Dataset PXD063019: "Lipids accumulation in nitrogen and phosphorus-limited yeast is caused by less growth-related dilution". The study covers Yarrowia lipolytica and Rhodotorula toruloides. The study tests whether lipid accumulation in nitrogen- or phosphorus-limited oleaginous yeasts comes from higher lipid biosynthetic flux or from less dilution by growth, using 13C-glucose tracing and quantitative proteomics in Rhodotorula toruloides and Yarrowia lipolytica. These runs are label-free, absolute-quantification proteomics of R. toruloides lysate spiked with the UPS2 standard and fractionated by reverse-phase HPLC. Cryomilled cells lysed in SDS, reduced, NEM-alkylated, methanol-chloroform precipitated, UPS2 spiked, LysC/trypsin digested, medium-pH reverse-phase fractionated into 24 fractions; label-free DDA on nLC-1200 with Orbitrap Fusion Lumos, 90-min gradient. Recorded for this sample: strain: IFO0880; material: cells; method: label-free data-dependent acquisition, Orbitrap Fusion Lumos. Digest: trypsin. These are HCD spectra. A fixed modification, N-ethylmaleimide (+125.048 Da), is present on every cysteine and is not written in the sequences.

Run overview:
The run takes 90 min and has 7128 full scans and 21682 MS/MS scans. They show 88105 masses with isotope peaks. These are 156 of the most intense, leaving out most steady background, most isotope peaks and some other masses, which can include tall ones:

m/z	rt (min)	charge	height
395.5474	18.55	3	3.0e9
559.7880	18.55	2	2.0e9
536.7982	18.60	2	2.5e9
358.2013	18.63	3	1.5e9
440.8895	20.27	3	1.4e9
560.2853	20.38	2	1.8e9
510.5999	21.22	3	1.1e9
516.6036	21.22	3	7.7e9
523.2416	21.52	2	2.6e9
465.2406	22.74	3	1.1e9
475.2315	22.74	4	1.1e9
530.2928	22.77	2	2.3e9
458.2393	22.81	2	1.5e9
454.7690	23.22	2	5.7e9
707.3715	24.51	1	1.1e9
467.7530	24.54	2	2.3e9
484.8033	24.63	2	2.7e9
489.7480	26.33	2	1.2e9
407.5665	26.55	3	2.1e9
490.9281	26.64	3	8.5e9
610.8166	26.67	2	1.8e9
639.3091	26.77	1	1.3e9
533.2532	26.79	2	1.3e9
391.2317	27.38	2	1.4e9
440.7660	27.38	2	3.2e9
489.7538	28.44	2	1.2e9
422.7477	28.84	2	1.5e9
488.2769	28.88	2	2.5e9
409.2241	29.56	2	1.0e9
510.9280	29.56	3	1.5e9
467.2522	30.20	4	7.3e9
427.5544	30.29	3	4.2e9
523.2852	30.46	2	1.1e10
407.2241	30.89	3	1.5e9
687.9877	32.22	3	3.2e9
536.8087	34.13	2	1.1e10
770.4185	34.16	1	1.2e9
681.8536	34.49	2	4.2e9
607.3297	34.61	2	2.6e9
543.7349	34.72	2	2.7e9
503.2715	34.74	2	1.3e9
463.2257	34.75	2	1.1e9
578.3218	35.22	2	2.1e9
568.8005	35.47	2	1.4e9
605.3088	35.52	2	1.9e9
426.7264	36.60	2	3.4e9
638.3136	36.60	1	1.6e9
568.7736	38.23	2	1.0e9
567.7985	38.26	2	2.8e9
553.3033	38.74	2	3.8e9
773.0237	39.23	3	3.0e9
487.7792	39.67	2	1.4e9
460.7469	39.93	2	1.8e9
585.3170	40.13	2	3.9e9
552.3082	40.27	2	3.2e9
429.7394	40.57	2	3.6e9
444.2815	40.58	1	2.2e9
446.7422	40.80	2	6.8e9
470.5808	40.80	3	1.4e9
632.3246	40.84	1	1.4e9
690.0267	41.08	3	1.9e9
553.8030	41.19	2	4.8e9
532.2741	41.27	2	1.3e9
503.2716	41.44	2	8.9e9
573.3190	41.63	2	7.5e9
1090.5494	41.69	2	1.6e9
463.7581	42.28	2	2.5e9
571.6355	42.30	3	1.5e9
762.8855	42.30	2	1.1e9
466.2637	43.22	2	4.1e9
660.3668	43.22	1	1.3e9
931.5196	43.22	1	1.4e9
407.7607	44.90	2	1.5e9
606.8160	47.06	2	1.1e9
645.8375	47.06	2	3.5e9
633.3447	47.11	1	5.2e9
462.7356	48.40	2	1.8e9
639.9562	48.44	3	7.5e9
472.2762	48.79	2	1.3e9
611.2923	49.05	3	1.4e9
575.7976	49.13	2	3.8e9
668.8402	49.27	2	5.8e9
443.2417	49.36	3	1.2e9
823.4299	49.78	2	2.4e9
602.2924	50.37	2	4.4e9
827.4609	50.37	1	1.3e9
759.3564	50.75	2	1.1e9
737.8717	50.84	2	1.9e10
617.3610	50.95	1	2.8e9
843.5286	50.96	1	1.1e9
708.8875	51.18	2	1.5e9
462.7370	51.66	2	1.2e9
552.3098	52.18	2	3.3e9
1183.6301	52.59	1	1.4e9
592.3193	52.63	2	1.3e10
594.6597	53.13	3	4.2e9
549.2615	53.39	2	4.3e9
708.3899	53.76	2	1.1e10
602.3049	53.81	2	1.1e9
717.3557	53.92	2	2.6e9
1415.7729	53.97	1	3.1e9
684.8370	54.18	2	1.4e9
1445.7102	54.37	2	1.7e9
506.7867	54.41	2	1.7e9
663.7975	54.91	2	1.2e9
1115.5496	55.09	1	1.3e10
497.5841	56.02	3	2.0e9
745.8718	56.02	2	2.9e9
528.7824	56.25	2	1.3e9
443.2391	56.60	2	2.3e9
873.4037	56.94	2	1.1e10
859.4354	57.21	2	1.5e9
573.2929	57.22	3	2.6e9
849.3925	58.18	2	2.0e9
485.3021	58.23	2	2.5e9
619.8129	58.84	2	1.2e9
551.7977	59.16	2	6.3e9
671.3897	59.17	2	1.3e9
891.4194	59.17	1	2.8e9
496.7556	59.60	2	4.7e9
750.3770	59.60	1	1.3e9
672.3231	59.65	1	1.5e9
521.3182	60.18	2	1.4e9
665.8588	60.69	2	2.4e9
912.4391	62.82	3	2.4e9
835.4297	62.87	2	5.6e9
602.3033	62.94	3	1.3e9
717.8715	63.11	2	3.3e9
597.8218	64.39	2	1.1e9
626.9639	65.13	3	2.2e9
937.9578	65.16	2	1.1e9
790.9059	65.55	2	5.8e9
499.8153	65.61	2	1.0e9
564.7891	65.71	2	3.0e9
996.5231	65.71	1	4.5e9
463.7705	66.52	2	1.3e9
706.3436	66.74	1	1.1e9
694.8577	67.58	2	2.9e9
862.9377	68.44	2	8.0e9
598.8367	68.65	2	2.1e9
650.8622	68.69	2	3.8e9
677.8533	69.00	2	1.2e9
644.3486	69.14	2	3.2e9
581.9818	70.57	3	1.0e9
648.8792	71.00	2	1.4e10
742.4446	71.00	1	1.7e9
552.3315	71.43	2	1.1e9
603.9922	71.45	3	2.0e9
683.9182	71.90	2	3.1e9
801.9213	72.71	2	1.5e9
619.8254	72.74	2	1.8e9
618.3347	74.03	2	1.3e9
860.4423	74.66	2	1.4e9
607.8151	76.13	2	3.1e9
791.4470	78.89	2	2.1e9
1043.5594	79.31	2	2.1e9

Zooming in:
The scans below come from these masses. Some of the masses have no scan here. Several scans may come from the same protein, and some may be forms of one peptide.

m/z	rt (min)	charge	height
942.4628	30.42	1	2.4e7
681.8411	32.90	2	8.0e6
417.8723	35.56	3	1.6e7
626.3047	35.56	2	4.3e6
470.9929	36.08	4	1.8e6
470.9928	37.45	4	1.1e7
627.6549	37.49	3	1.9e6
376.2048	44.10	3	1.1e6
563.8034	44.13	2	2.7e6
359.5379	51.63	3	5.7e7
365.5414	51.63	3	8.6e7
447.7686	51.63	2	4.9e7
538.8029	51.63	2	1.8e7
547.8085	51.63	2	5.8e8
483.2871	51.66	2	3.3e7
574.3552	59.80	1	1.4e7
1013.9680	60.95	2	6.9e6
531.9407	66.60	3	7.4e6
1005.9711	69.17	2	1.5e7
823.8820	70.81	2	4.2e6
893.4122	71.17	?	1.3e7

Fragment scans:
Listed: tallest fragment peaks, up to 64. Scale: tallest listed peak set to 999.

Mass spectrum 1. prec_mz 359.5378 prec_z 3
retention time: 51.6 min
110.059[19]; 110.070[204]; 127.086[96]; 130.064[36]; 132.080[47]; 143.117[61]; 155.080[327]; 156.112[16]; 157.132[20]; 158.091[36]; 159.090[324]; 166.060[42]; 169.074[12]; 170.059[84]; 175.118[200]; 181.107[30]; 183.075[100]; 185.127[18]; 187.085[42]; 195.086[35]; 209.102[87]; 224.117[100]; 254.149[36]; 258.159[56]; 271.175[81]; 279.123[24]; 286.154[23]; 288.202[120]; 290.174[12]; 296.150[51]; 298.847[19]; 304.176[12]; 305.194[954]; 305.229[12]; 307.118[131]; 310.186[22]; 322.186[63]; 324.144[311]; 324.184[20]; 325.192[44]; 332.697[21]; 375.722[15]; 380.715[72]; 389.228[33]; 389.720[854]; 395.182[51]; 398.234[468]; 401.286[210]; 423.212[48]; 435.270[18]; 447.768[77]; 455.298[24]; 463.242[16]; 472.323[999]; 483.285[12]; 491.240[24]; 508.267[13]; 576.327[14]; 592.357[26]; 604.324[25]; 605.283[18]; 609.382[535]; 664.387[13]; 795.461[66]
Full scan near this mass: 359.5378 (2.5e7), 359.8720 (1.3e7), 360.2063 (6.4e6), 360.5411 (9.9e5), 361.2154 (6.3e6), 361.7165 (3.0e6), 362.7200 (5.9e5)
Suggested sequence: [Glu->pyro-Glu]-EAVWHAIIR - 0.85; alternatively anything else - 0.15
Source protein: Sulfate adenylyltransferase (MET3, A0A061AY81)
Peak assignments:
- immonium H, 110.070
- a2, 155.080
- int(AI-CO), 157.132
- y1-NH3, 158.091
- immonium W, 159.090
- y1, 175.118
- int(HA-CO), 181.107
- b2, 183.075
- int(AI), 185.127
- int(HA), 209.102
- a3, 254.149
- int(VW-CO), 258.159
- y2-NH3, 271.175
- int(VW), 286.154
- y2, 288.202
- int(WH-CO), 296.150
- y7^3, 298.847
- y5^2, 305.194
- int(HAI), 322.186
- int(WH), 324.144
- y6-NH3^2, 389.720
- int(WHA), 395.182
- y6^2, 398.234
- y3, 401.286
- int(VWH), 423.212
- int(HAII), 435.270
- y7^2, 447.768
- y4-NH3, 455.298
- y4, 472.323
- y8^2, 483.285
- int(WHAI), 508.267
- y5-NH3, 592.357
- b5, 605.283
- y5, 609.382
- y6, 795.461

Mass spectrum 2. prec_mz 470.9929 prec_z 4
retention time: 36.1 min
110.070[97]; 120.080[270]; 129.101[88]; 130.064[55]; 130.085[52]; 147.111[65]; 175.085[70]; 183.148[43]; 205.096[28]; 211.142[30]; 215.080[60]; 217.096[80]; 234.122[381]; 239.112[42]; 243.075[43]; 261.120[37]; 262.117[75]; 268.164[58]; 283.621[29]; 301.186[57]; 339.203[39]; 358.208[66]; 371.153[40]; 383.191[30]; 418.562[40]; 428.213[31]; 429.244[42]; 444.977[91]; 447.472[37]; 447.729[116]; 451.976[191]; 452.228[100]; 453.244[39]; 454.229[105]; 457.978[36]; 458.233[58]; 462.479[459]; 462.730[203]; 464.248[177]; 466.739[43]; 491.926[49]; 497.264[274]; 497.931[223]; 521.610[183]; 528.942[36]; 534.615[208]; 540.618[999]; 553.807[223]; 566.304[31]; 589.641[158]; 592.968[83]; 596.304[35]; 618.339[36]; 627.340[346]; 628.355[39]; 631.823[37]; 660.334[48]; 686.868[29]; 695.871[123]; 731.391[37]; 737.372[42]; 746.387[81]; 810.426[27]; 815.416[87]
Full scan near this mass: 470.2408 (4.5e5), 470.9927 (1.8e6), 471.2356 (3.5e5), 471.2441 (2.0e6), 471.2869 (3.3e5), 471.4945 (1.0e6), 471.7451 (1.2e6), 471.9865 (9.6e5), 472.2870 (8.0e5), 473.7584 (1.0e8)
Suggested sequence: NFGATHFIVGRDHAGPGK - 0.99
Source protein: Sulfate adenylyltransferase (MET3, A0A061AY81)
Peak assignments:
- immonium H, 110.070
- immonium F, 120.080
- y1-H2O, 129.101
- y1-NH3, 130.085
- y1, 147.111
- int(FG), 205.096
- a2, 234.122
- int(TH), 239.112
- b2, 262.117
- y3, 301.186
- y4, 358.208
- y12^3, 418.562
- y5, 429.244
- y9^2, 447.729
- y13^3, 464.248
- precursor-NH3^4, 466.739
- y10^2, 497.264
- y14^3, 497.931
- y15^3, 521.610
- y16^3, 540.618
- y11^2, 553.807
- y6, 566.304
- y17^3, 589.641
- y12-H2O^2, 618.339
- y12^2, 627.340
- y13-H2O^2, 686.868
- y13^2, 695.871
- y14^2, 746.387
- y16^2, 810.426

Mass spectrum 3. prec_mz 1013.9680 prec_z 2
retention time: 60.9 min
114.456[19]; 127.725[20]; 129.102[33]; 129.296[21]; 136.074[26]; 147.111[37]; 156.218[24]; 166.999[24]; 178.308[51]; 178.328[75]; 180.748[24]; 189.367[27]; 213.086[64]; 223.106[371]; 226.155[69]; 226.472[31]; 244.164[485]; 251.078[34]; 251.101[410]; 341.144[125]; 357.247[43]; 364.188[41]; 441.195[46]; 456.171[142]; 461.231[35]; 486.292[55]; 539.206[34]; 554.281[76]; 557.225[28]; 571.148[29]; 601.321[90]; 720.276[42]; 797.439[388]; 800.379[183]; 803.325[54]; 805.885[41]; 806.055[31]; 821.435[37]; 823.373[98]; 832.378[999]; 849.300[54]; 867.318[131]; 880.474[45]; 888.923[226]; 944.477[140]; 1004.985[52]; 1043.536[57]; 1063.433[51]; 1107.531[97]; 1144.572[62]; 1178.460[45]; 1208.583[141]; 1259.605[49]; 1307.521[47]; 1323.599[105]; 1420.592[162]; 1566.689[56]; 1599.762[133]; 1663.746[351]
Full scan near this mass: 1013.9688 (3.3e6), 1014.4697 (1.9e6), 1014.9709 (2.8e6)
Suggested sequence: SYIPDQDTYM[Oxidation]PVDEIPK - 0.99
Source protein: Sulfate adenylyltransferase (MET3, A0A061AY81)
Peak assignments:
- y1-H2O, 129.102
- immonium Y, 136.074
- y1, 147.111
- int(PD), 213.086
- a2, 223.106
- y2-H2O, 226.155
- y2, 244.164
- b2, 251.101
- int(PDQ), 341.144
- y3, 357.247
- b3, 364.188
- int(PVDE), 441.195
- int(PDQD), 456.171
- b4, 461.231
- y4, 486.292
- y9^2, 554.281
- y5, 601.321
- int(PDQDTY), 720.276
- y7, 797.439
- y14-CH4SO^2, 800.379
- y14-H2O^2, 823.373
- y14^2, 832.378
- y8-CH4SO, 880.474
- y15^2, 888.923
- y8, 944.477
- y9-CH4SO, 1043.536
- y9, 1107.531
- y10, 1208.583
- y11-CH4SO, 1259.605
- y11, 1323.599
- y13, 1566.689
- y14, 1663.746

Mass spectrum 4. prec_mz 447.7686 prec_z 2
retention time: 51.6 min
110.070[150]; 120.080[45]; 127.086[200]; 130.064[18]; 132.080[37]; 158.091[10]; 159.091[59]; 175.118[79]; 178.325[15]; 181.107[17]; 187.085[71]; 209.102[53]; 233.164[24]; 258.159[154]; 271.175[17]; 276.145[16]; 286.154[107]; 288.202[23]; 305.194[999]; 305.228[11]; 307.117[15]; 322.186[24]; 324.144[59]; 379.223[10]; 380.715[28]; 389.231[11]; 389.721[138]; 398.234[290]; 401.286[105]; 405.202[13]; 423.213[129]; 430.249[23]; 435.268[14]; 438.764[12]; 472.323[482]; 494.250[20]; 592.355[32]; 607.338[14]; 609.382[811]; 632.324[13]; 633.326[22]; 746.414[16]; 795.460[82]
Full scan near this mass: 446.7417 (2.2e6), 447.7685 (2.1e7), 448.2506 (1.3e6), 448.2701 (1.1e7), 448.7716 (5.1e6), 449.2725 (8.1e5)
Relative to scan 1, this peptide measures about 182.07 Da lighter. The two peak together, so the shorter may have broken off the longer in the ion source. Shared peaks include that scan's y1, y2, y3, y4, y5, y5^2, y6 and y6^2. Moved by the same mass: scan 1's b5 to 423.213 (b3 here).
Suggested sequence: VWHAIIR - 0.99
Source protein: Sulfate adenylyltransferase (MET3, A0A061AY81)
Peak assignments:
- immonium H, 110.070
- y1-NH3, 158.091
- immonium W, 159.091
- y1, 175.118
- int(HA-CO), 181.107
- int(HA), 209.102
- a2, 258.159
- y2-NH3, 271.175
- b2, 286.154
- y2, 288.202
- y5^2, 305.194
- int(HAI), 322.186
- int(WH), 324.144
- y6-NH3^2, 389.721
- y6^2, 398.234
- y3, 401.286
- b3-H2O, 405.202
- b3, 423.213
- int(HAII), 435.268
- precursor-H2O^2, 438.764
- y4, 472.323
- b4, 494.250
- y5-NH3, 592.355
- b5, 607.338
- y5, 609.382
- y6, 795.460

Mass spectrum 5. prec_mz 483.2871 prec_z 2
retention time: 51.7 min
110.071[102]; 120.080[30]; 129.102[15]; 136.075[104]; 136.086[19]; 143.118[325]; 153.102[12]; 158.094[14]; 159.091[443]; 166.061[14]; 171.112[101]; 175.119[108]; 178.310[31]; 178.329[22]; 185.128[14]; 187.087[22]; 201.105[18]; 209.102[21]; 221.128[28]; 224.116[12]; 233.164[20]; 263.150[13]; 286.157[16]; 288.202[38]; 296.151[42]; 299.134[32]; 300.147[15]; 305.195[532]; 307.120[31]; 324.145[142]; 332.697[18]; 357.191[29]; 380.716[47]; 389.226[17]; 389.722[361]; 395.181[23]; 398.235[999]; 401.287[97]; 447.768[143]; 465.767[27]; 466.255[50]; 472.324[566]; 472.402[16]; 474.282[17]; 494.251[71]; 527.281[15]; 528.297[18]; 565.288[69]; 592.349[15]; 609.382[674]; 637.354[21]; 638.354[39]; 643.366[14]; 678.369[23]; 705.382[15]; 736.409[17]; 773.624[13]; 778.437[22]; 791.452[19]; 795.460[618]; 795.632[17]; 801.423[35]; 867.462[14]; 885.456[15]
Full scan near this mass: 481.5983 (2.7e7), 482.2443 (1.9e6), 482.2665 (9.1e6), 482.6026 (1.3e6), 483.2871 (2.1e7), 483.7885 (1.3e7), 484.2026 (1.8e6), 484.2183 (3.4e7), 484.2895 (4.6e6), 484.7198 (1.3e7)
Compared with scan 4, the neutral mass is about 71.04 Da heavier. The two peak together, so the shorter may have broken off the longer in the ion source. Recurring here: that scan's y1, y2, y3, y4, y5, y5^2, y6 and y6^2. Shifted by that mass: scan 4's b2 to 357.191 (b3 here), b3 to 494.251 (b4 here), b4 to 565.288 (b5 here), b5 to 678.369 (b6 here).
Suggested sequence: AVWHAIIR - 0.99
Source protein: Sulfate adenylyltransferase (MET3, A0A061AY81)
Peak assignments:
- immonium H, 110.071
- a2, 143.118
- b2-H2O, 153.102
- y1-NH3, 158.094
- immonium W, 159.091
- b2, 171.112
- y1, 175.119
- int(AI), 185.128
- int(HA), 209.102
- int(VW), 286.157
- y2, 288.202
- int(WH-CO), 296.151
- y5^2, 305.195
- int(WH), 324.145
- b3, 357.191
- y6-NH3^2, 389.722
- int(WHA), 395.181
- y6^2, 398.235
- y3, 401.287
- y7^2, 447.768
- a4, 466.255
- y4, 472.324
- precursor-H2O^2, 474.282
- b4, 494.251
- b5, 565.288
- y5, 609.382
- b6, 678.369
- y6-NH3, 778.437
- b7, 791.452
- y6, 795.460

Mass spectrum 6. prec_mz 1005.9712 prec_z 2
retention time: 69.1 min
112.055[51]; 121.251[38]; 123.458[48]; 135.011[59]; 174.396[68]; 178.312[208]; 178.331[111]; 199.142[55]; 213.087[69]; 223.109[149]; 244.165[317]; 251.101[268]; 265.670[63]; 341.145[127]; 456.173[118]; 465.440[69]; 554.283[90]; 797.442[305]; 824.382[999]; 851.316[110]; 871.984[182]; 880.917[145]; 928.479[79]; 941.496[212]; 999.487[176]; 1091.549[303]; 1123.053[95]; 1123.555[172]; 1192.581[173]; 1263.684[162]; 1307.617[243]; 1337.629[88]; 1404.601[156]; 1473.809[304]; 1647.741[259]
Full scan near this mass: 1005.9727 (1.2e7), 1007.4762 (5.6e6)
Relative to scan 3, this peptide measures about 15.99 Da lighter. Shared peaks include scan 3's b2, y2 and y7. Shifted by that mass: scan 3's y8 to 928.479, y9 to 1091.549, y10 to 1192.581, y11 to 1307.617, y14 to 1647.741.
Suggested sequence: SYIPDQDTYMPVDEIPK - 0.99
Source protein: Sulfate adenylyltransferase (MET3, A0A061AY81)
Peak assignments:
- int(PD), 213.087
- a2, 223.109
- y2, 244.165
- b2, 251.101
- int(PDQ), 341.145
- int(PDQD), 456.173
- int(PVDEI), 554.283
- y7, 797.442
- y14^2, 824.382
- y15^2, 880.917
- y8, 928.479
- y9, 1091.549
- y10, 1192.581
- y11, 1307.617
- y14, 1647.741

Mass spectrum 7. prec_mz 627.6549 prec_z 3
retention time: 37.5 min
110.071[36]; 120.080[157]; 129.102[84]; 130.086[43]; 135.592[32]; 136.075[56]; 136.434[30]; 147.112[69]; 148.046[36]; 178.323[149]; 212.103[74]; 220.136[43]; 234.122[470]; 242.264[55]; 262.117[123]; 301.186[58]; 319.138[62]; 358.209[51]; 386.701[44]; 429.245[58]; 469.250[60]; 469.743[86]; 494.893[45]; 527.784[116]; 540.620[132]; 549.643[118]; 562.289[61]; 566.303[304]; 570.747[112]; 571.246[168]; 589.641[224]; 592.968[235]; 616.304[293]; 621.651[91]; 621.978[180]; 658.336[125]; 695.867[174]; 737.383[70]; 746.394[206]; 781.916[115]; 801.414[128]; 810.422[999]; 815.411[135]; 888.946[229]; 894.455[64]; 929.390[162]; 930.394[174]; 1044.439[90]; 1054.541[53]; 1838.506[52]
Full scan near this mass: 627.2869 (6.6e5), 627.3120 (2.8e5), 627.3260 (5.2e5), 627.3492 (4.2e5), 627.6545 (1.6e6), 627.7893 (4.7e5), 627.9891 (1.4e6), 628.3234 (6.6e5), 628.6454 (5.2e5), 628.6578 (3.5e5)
Same neutral mass as scan 2, at another charge. Shared peaks include that scan's y4, y5, y6, y13^2, y14^2, y16^2, y16^3 and y17^3.
Suggested sequence: NFGATHFIVGRDHAGPGK - 0.99
Source protein: Sulfate adenylyltransferase (MET3, A0A061AY81)
Peak assignments:
- immonium H, 110.071
- immonium F, 120.080
- y1-H2O, 129.102
- y1-NH3, 130.086
- y1, 147.112
- int(GPG), 212.103
- a2, 234.122
- b2, 262.117
- y3, 301.186
- b3, 319.138
- y4, 358.209
- y5, 429.245
- y16^3, 540.620
- y6, 566.303
- y17^3, 589.641
- precursor-H2O^3, 621.651
- precursor-NH3^3, 621.978
- b12^2, 658.336
- y13^2, 695.867
- y14-H2O^2, 737.383
- y14^2, 746.394
- y15^2, 781.916
- y16-H2O^2, 801.414
- y16^2, 810.422
- y9, 894.455

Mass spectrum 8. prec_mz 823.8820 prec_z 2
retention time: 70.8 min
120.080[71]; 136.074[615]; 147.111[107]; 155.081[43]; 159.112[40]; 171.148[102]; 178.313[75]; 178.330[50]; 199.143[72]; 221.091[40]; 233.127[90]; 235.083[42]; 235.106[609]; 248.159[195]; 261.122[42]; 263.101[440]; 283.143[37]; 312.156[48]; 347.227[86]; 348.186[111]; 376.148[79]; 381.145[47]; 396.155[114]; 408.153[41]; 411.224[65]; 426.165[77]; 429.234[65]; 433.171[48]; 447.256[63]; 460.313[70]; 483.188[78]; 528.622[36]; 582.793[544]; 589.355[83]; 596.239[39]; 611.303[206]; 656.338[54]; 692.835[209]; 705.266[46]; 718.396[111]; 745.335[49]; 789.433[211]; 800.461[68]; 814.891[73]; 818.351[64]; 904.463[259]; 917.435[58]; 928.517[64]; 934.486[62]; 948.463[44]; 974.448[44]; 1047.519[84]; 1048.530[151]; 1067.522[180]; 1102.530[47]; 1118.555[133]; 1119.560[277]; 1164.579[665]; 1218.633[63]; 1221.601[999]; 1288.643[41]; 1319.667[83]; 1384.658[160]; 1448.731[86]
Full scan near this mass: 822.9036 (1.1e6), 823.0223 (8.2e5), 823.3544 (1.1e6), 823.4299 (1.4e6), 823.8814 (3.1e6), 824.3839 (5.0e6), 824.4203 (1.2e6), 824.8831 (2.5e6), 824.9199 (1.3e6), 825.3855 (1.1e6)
Suggested sequence: DFYGPYDAQ[Deamidated]ELVTK - 0.99
Source protein: Sulfate adenylyltransferase (MET3, A0A061AY81)
Peak assignments:
- immonium F, 120.080
- immonium Y, 136.074
- y1, 147.111
- int(GP), 155.081
- int(YG), 221.091
- int(PY-CO), 233.127
- a2, 235.106
- y2, 248.159
- int(PY), 261.122
- b2, 263.101
- y3, 347.227
- int(PYD), 376.148
- b3-H2O, 408.153
- b3, 426.165
- int(GPYD), 433.171
- y4, 460.313
- b4, 483.188
- y10^2, 582.793
- y5, 589.355
- y11^2, 611.303
- y12^2, 692.835
- y6, 718.396
- y7, 789.433
- y8, 904.463
- y9, 1067.522
- y10, 1164.579
- y11, 1221.601
- y12, 1384.658

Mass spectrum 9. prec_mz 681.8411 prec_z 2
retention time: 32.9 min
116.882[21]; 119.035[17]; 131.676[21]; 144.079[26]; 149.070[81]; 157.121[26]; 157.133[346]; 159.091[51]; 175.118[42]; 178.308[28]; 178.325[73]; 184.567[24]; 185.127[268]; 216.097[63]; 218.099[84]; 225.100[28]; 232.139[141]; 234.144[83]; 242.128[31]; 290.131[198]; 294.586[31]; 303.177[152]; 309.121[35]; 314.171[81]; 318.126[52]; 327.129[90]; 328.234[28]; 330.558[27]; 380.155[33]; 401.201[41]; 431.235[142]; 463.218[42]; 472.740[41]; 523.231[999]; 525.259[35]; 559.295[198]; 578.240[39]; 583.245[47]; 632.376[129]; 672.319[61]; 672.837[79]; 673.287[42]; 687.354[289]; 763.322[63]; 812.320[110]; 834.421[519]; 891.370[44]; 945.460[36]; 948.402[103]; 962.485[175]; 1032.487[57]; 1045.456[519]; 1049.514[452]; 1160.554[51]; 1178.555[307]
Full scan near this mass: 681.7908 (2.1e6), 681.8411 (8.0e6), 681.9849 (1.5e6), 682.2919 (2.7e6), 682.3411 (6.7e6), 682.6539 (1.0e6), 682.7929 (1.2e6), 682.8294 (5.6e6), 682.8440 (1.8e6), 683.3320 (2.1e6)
Suggested sequence: ALESQFQQQAGR - 0.99
Source protein: Sulfate adenylyltransferase (MET3, A0A061AY81)
Peak assignments:
- a2, 157.133
- y1, 175.118
- b2, 185.127
- int(SQ), 216.097
- y2, 232.139
- y3, 303.177
- b3, 314.171
- b4, 401.201
- y4, 431.235
- y9^2, 525.259
- y5, 559.295
- precursor-H2O^2, 672.837
- y6, 687.354
- y7, 834.421
- y8-NH3, 945.460
- y8, 962.485
- y9-NH3, 1032.487
- y9, 1049.514
- y10-H2O, 1160.554
- y10, 1178.555
Likely also present: WMPGGANADGGDSK/2 at m/z 681.79, with y2 234.144, b2 318.126, y5 463.218, y6 578.240, y8 763.322, y11 948.402, y12 1045.456

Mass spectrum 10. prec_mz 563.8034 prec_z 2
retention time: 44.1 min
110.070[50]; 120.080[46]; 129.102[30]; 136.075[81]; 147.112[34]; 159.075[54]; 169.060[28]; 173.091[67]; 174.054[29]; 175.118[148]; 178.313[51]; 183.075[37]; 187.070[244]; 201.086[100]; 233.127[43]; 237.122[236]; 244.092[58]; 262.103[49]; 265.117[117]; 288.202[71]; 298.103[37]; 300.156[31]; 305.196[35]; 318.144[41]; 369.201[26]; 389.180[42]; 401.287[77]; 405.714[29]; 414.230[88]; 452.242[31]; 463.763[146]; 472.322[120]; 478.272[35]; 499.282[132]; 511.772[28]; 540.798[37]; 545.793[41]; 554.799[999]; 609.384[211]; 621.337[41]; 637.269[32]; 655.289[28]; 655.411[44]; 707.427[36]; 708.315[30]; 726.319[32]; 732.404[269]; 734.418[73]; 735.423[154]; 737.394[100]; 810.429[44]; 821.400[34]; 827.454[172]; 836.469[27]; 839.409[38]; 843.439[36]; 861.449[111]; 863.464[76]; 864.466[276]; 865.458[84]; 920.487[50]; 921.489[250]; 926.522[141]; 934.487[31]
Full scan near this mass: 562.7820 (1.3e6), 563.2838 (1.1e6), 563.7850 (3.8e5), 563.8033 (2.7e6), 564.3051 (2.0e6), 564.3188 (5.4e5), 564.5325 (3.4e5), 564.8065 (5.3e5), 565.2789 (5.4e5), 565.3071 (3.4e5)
Against scan 1, this peptide measures about 50.00 Da heavier. Shared peaks include that scan's y1, y2, y3, y4, y5 and y5^2. Shifted by that mass: scan 1's b5 to 655.289.
Suggested sequence: EAVW[Dioxidation]HAIIR - 0.90
Source protein: Sulfate adenylyltransferase (MET3, A0A061AY81)
Peak assignments:
- immonium H, 110.070
- a2, 173.091
- y1, 175.118
- b2-H2O, 183.075
- b2, 201.086
- y2, 288.202
- b3, 300.156
- y5^2, 305.196
- int(VW[Dioxidation]), 318.144
- int(AVW[Dioxidation]), 389.180
- y3, 401.287
- y6-NH3^2, 405.714
- y6^2, 414.230
- y7^2, 463.763
- y4, 472.322
- y8^2, 499.282
- precursor-H2O^2, 554.799
- y5, 609.384
- b5-H2O, 637.269
- b5, 655.289
- b6-H2O, 708.315
- b6, 726.319
- y6-NH3, 810.429
- b7-H2O, 821.400
- y6, 827.454
- b7, 839.409
- y7, 926.522
- b8-H2O, 934.487

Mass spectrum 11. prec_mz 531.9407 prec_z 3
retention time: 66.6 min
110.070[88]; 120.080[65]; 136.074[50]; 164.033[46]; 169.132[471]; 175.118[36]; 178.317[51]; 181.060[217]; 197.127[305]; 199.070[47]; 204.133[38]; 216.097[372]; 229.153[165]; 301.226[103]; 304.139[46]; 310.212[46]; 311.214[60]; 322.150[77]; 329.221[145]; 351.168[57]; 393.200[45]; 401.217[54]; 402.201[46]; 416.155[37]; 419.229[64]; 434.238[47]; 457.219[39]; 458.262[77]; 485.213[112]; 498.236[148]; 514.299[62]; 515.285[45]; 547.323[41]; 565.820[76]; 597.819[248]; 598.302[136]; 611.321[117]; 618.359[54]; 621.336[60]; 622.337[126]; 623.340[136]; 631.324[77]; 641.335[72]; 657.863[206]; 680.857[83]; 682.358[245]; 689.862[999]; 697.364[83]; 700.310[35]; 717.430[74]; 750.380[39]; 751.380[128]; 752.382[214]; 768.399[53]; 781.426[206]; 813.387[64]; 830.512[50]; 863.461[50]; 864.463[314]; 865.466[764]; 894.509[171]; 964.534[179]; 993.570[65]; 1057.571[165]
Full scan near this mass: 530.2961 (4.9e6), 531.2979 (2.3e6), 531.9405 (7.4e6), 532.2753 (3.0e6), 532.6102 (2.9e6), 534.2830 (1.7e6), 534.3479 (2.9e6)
Suggested sequence: SQPSHYIVALFM[Oxidation]GK - 0.99
Source protein: Large ribosomal subunit protein bL21m (FGENESH: predicted gene_16.161, A0A0K3CNU6)
Peak assignments:
- immonium H, 110.070
- immonium F, 120.080
- immonium Y, 136.074
- b2-NH3, 199.070
- y2, 204.133
- b2, 216.097
- int(PSH-H2O), 304.139
- int(PSH), 322.150
- y3, 351.168
- y4-CH4SO, 434.238
- int(PSHY), 485.213
- y4, 498.236
- y5-CH4SO, 547.323
- y10-CH4SO^2, 565.820
- y10^2, 597.819
- y5, 611.321
- y6-CH4SO, 618.359
- y11^2, 641.335
- y12-CH4SO^2, 657.863
- y12-H2O^2, 680.857
- y6, 682.358
- y12^2, 689.862
- int(PSHYIV), 697.364
- y7-CH4SO, 717.430
- y7, 781.426
- b7, 813.387
- y8-CH4SO, 830.512
- y8, 894.509
- y9-CH4SO, 993.570
- y9, 1057.571

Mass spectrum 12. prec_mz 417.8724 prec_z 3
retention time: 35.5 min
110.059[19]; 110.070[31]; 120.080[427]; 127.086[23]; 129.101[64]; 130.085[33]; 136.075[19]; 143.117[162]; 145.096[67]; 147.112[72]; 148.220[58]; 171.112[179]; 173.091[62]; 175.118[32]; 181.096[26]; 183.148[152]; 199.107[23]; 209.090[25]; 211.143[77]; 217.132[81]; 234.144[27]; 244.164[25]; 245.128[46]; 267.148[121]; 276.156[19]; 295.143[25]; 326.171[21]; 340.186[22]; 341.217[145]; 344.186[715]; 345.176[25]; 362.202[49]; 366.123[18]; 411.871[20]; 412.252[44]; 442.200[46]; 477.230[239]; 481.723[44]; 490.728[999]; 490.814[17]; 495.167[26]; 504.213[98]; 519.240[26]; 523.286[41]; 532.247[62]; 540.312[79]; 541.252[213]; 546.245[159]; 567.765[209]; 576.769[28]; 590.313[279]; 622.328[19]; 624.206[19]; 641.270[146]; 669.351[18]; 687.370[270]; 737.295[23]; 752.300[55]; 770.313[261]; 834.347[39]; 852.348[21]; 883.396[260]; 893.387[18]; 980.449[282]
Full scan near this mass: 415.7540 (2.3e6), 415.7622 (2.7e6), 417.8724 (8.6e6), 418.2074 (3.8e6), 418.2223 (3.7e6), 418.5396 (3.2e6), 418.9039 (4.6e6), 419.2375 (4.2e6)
Suggested sequence: VATPLEHCEK - 0.99
Source protein: Sulfate adenylyltransferase (MET3, A0A061AY81)
Peak assignments:
- immonium H, 110.070
- y1-H2O, 129.101
- y1-NH3, 130.085
- a2, 143.117
- int(AT-CO), 145.096
- y1, 147.112
- b2, 171.112
- int(AT), 173.091
- int(TP-H2O), 181.096
- int(PL-CO), 183.148
- int(TP), 199.107
- int(PL), 211.143
- a3, 244.164
- y2, 276.156
- int(PLE), 340.186
- int(HC), 366.123
- precursor-H2O^3, 411.871
- y6^2, 442.200
- y7-H2O^2, 481.723
- y7^2, 490.728
- int(EHC), 495.167
- y3, 504.213
- y8-H2O^2, 532.247
- y8^2, 541.252
- y9-H2O^2, 567.765
- y9^2, 576.769
- int(EHCE), 624.206
- y4, 641.270
- y5-H2O, 752.300
- y5, 770.313
- int(PLEHCE), 834.347
- y6, 883.396
- y7, 980.449

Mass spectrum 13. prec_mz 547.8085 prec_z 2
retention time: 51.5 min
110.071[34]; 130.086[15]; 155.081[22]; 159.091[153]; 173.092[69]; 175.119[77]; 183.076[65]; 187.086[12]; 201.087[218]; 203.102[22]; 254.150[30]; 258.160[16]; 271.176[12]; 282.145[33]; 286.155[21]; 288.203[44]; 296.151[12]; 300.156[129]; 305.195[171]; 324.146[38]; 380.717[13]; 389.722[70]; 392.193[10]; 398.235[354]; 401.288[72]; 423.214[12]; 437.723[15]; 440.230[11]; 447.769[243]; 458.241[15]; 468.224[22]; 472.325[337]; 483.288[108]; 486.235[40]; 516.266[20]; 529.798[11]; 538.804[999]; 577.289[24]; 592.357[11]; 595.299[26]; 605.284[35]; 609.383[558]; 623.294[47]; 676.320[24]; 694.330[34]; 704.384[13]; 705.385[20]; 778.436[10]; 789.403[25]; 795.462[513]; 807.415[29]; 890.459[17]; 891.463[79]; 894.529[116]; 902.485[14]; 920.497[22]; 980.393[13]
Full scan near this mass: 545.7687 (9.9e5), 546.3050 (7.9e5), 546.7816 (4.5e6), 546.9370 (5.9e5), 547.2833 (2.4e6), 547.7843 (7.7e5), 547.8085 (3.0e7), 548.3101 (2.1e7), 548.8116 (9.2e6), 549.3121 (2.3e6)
Against scan 1, this peptide measures about 18.01 Da heavier. Recurring here: that scan's y3, y4, y5, y5^2, y6, y6^2, y7^2 and y8^2. Shifted by that mass: scan 1's b2 to 201.087, b5 to 623.294.
Suggested sequence: EAVWHAIIR - 0.99
Source protein: Sulfate adenylyltransferase (MET3, A0A061AY81)
Peak assignments:
- immonium H, 110.071
- immonium W, 159.091
- a2, 173.092
- y1, 175.119
- b2-H2O, 183.076
- b2, 201.087
- int(VW-CO), 258.160
- y2-NH3, 271.176
- b3-H2O, 282.145
- int(VW), 286.155
- y2, 288.203
- int(WH-CO), 296.151
- b3, 300.156
- y5^2, 305.195
- int(WH), 324.146
- y6-NH3^2, 389.722
- y6^2, 398.235
- y3, 401.288
- int(VWH), 423.214
- y7^2, 447.769
- a4, 458.241
- b4-H2O, 468.224
- y4, 472.325
- y8^2, 483.288
- b4, 486.235
- precursor-H2O^2, 538.804
- y5-NH3, 592.357
- a5, 595.299
- b5-H2O, 605.284
- y5, 609.383
- b5, 623.294
- b6-H2O, 676.320
- b6, 694.330
- y6-NH3, 778.436
- b7-H2O, 789.403
- y6, 795.462
- b7, 807.415
- y7, 894.529
- b8-H2O, 902.485
- b8, 920.497

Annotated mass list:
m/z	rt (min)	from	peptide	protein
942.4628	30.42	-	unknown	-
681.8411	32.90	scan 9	ALESQFQQQAGR	MET3
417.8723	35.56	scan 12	VATPLEHCEK	MET3
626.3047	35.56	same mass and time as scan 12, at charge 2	VATPLEHCEK	MET3
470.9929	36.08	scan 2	NFGATHFIVGRDHAGPGK	MET3
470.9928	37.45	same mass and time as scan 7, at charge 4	NFGATHFIVGRDHAGPGK	MET3
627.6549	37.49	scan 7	NFGATHFIVGRDHAGPGK	MET3
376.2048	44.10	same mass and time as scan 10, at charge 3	EAVW[Dioxidation]HAIIR	MET3
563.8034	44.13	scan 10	EAVW[Dioxidation]HAIIR	MET3
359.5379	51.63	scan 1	[Glu->pyro-Glu]-EAVWHAIIR	MET3
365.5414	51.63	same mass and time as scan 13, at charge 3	EAVWHAIIR	MET3
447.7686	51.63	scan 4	VWHAIIR	MET3
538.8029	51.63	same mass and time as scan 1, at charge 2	[Glu->pyro-Glu]-EAVWHAIIR	MET3
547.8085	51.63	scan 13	EAVWHAIIR	MET3
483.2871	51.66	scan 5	AVWHAIIR	MET3
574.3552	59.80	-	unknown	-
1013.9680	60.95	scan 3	SYIPDQDTYM[Oxidation]PVDEIPK	MET3
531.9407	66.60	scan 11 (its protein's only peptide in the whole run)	SQPSHYIVALFM[Oxidation]GK	Large ribosomal subunit protein bL21m (A0A0K3CNU6) (rests on one peptide)
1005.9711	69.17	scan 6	SYIPDQDTYMPVDEIPK	MET3
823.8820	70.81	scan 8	DFYGPYDAQ[Deamidated]ELVTK	MET3
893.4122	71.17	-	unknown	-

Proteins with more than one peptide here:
- Scans 1, 2, 3, 4, 5, 6, 7, 8, 9, 10, 12 and 13: 8 peptides of Sulfate adenylyltransferase (MET3, A0A061AY81). These scans cover residues 273-281, 283-300, 306-319, 335-351, 416-427 and 508-517 of its 579 residues.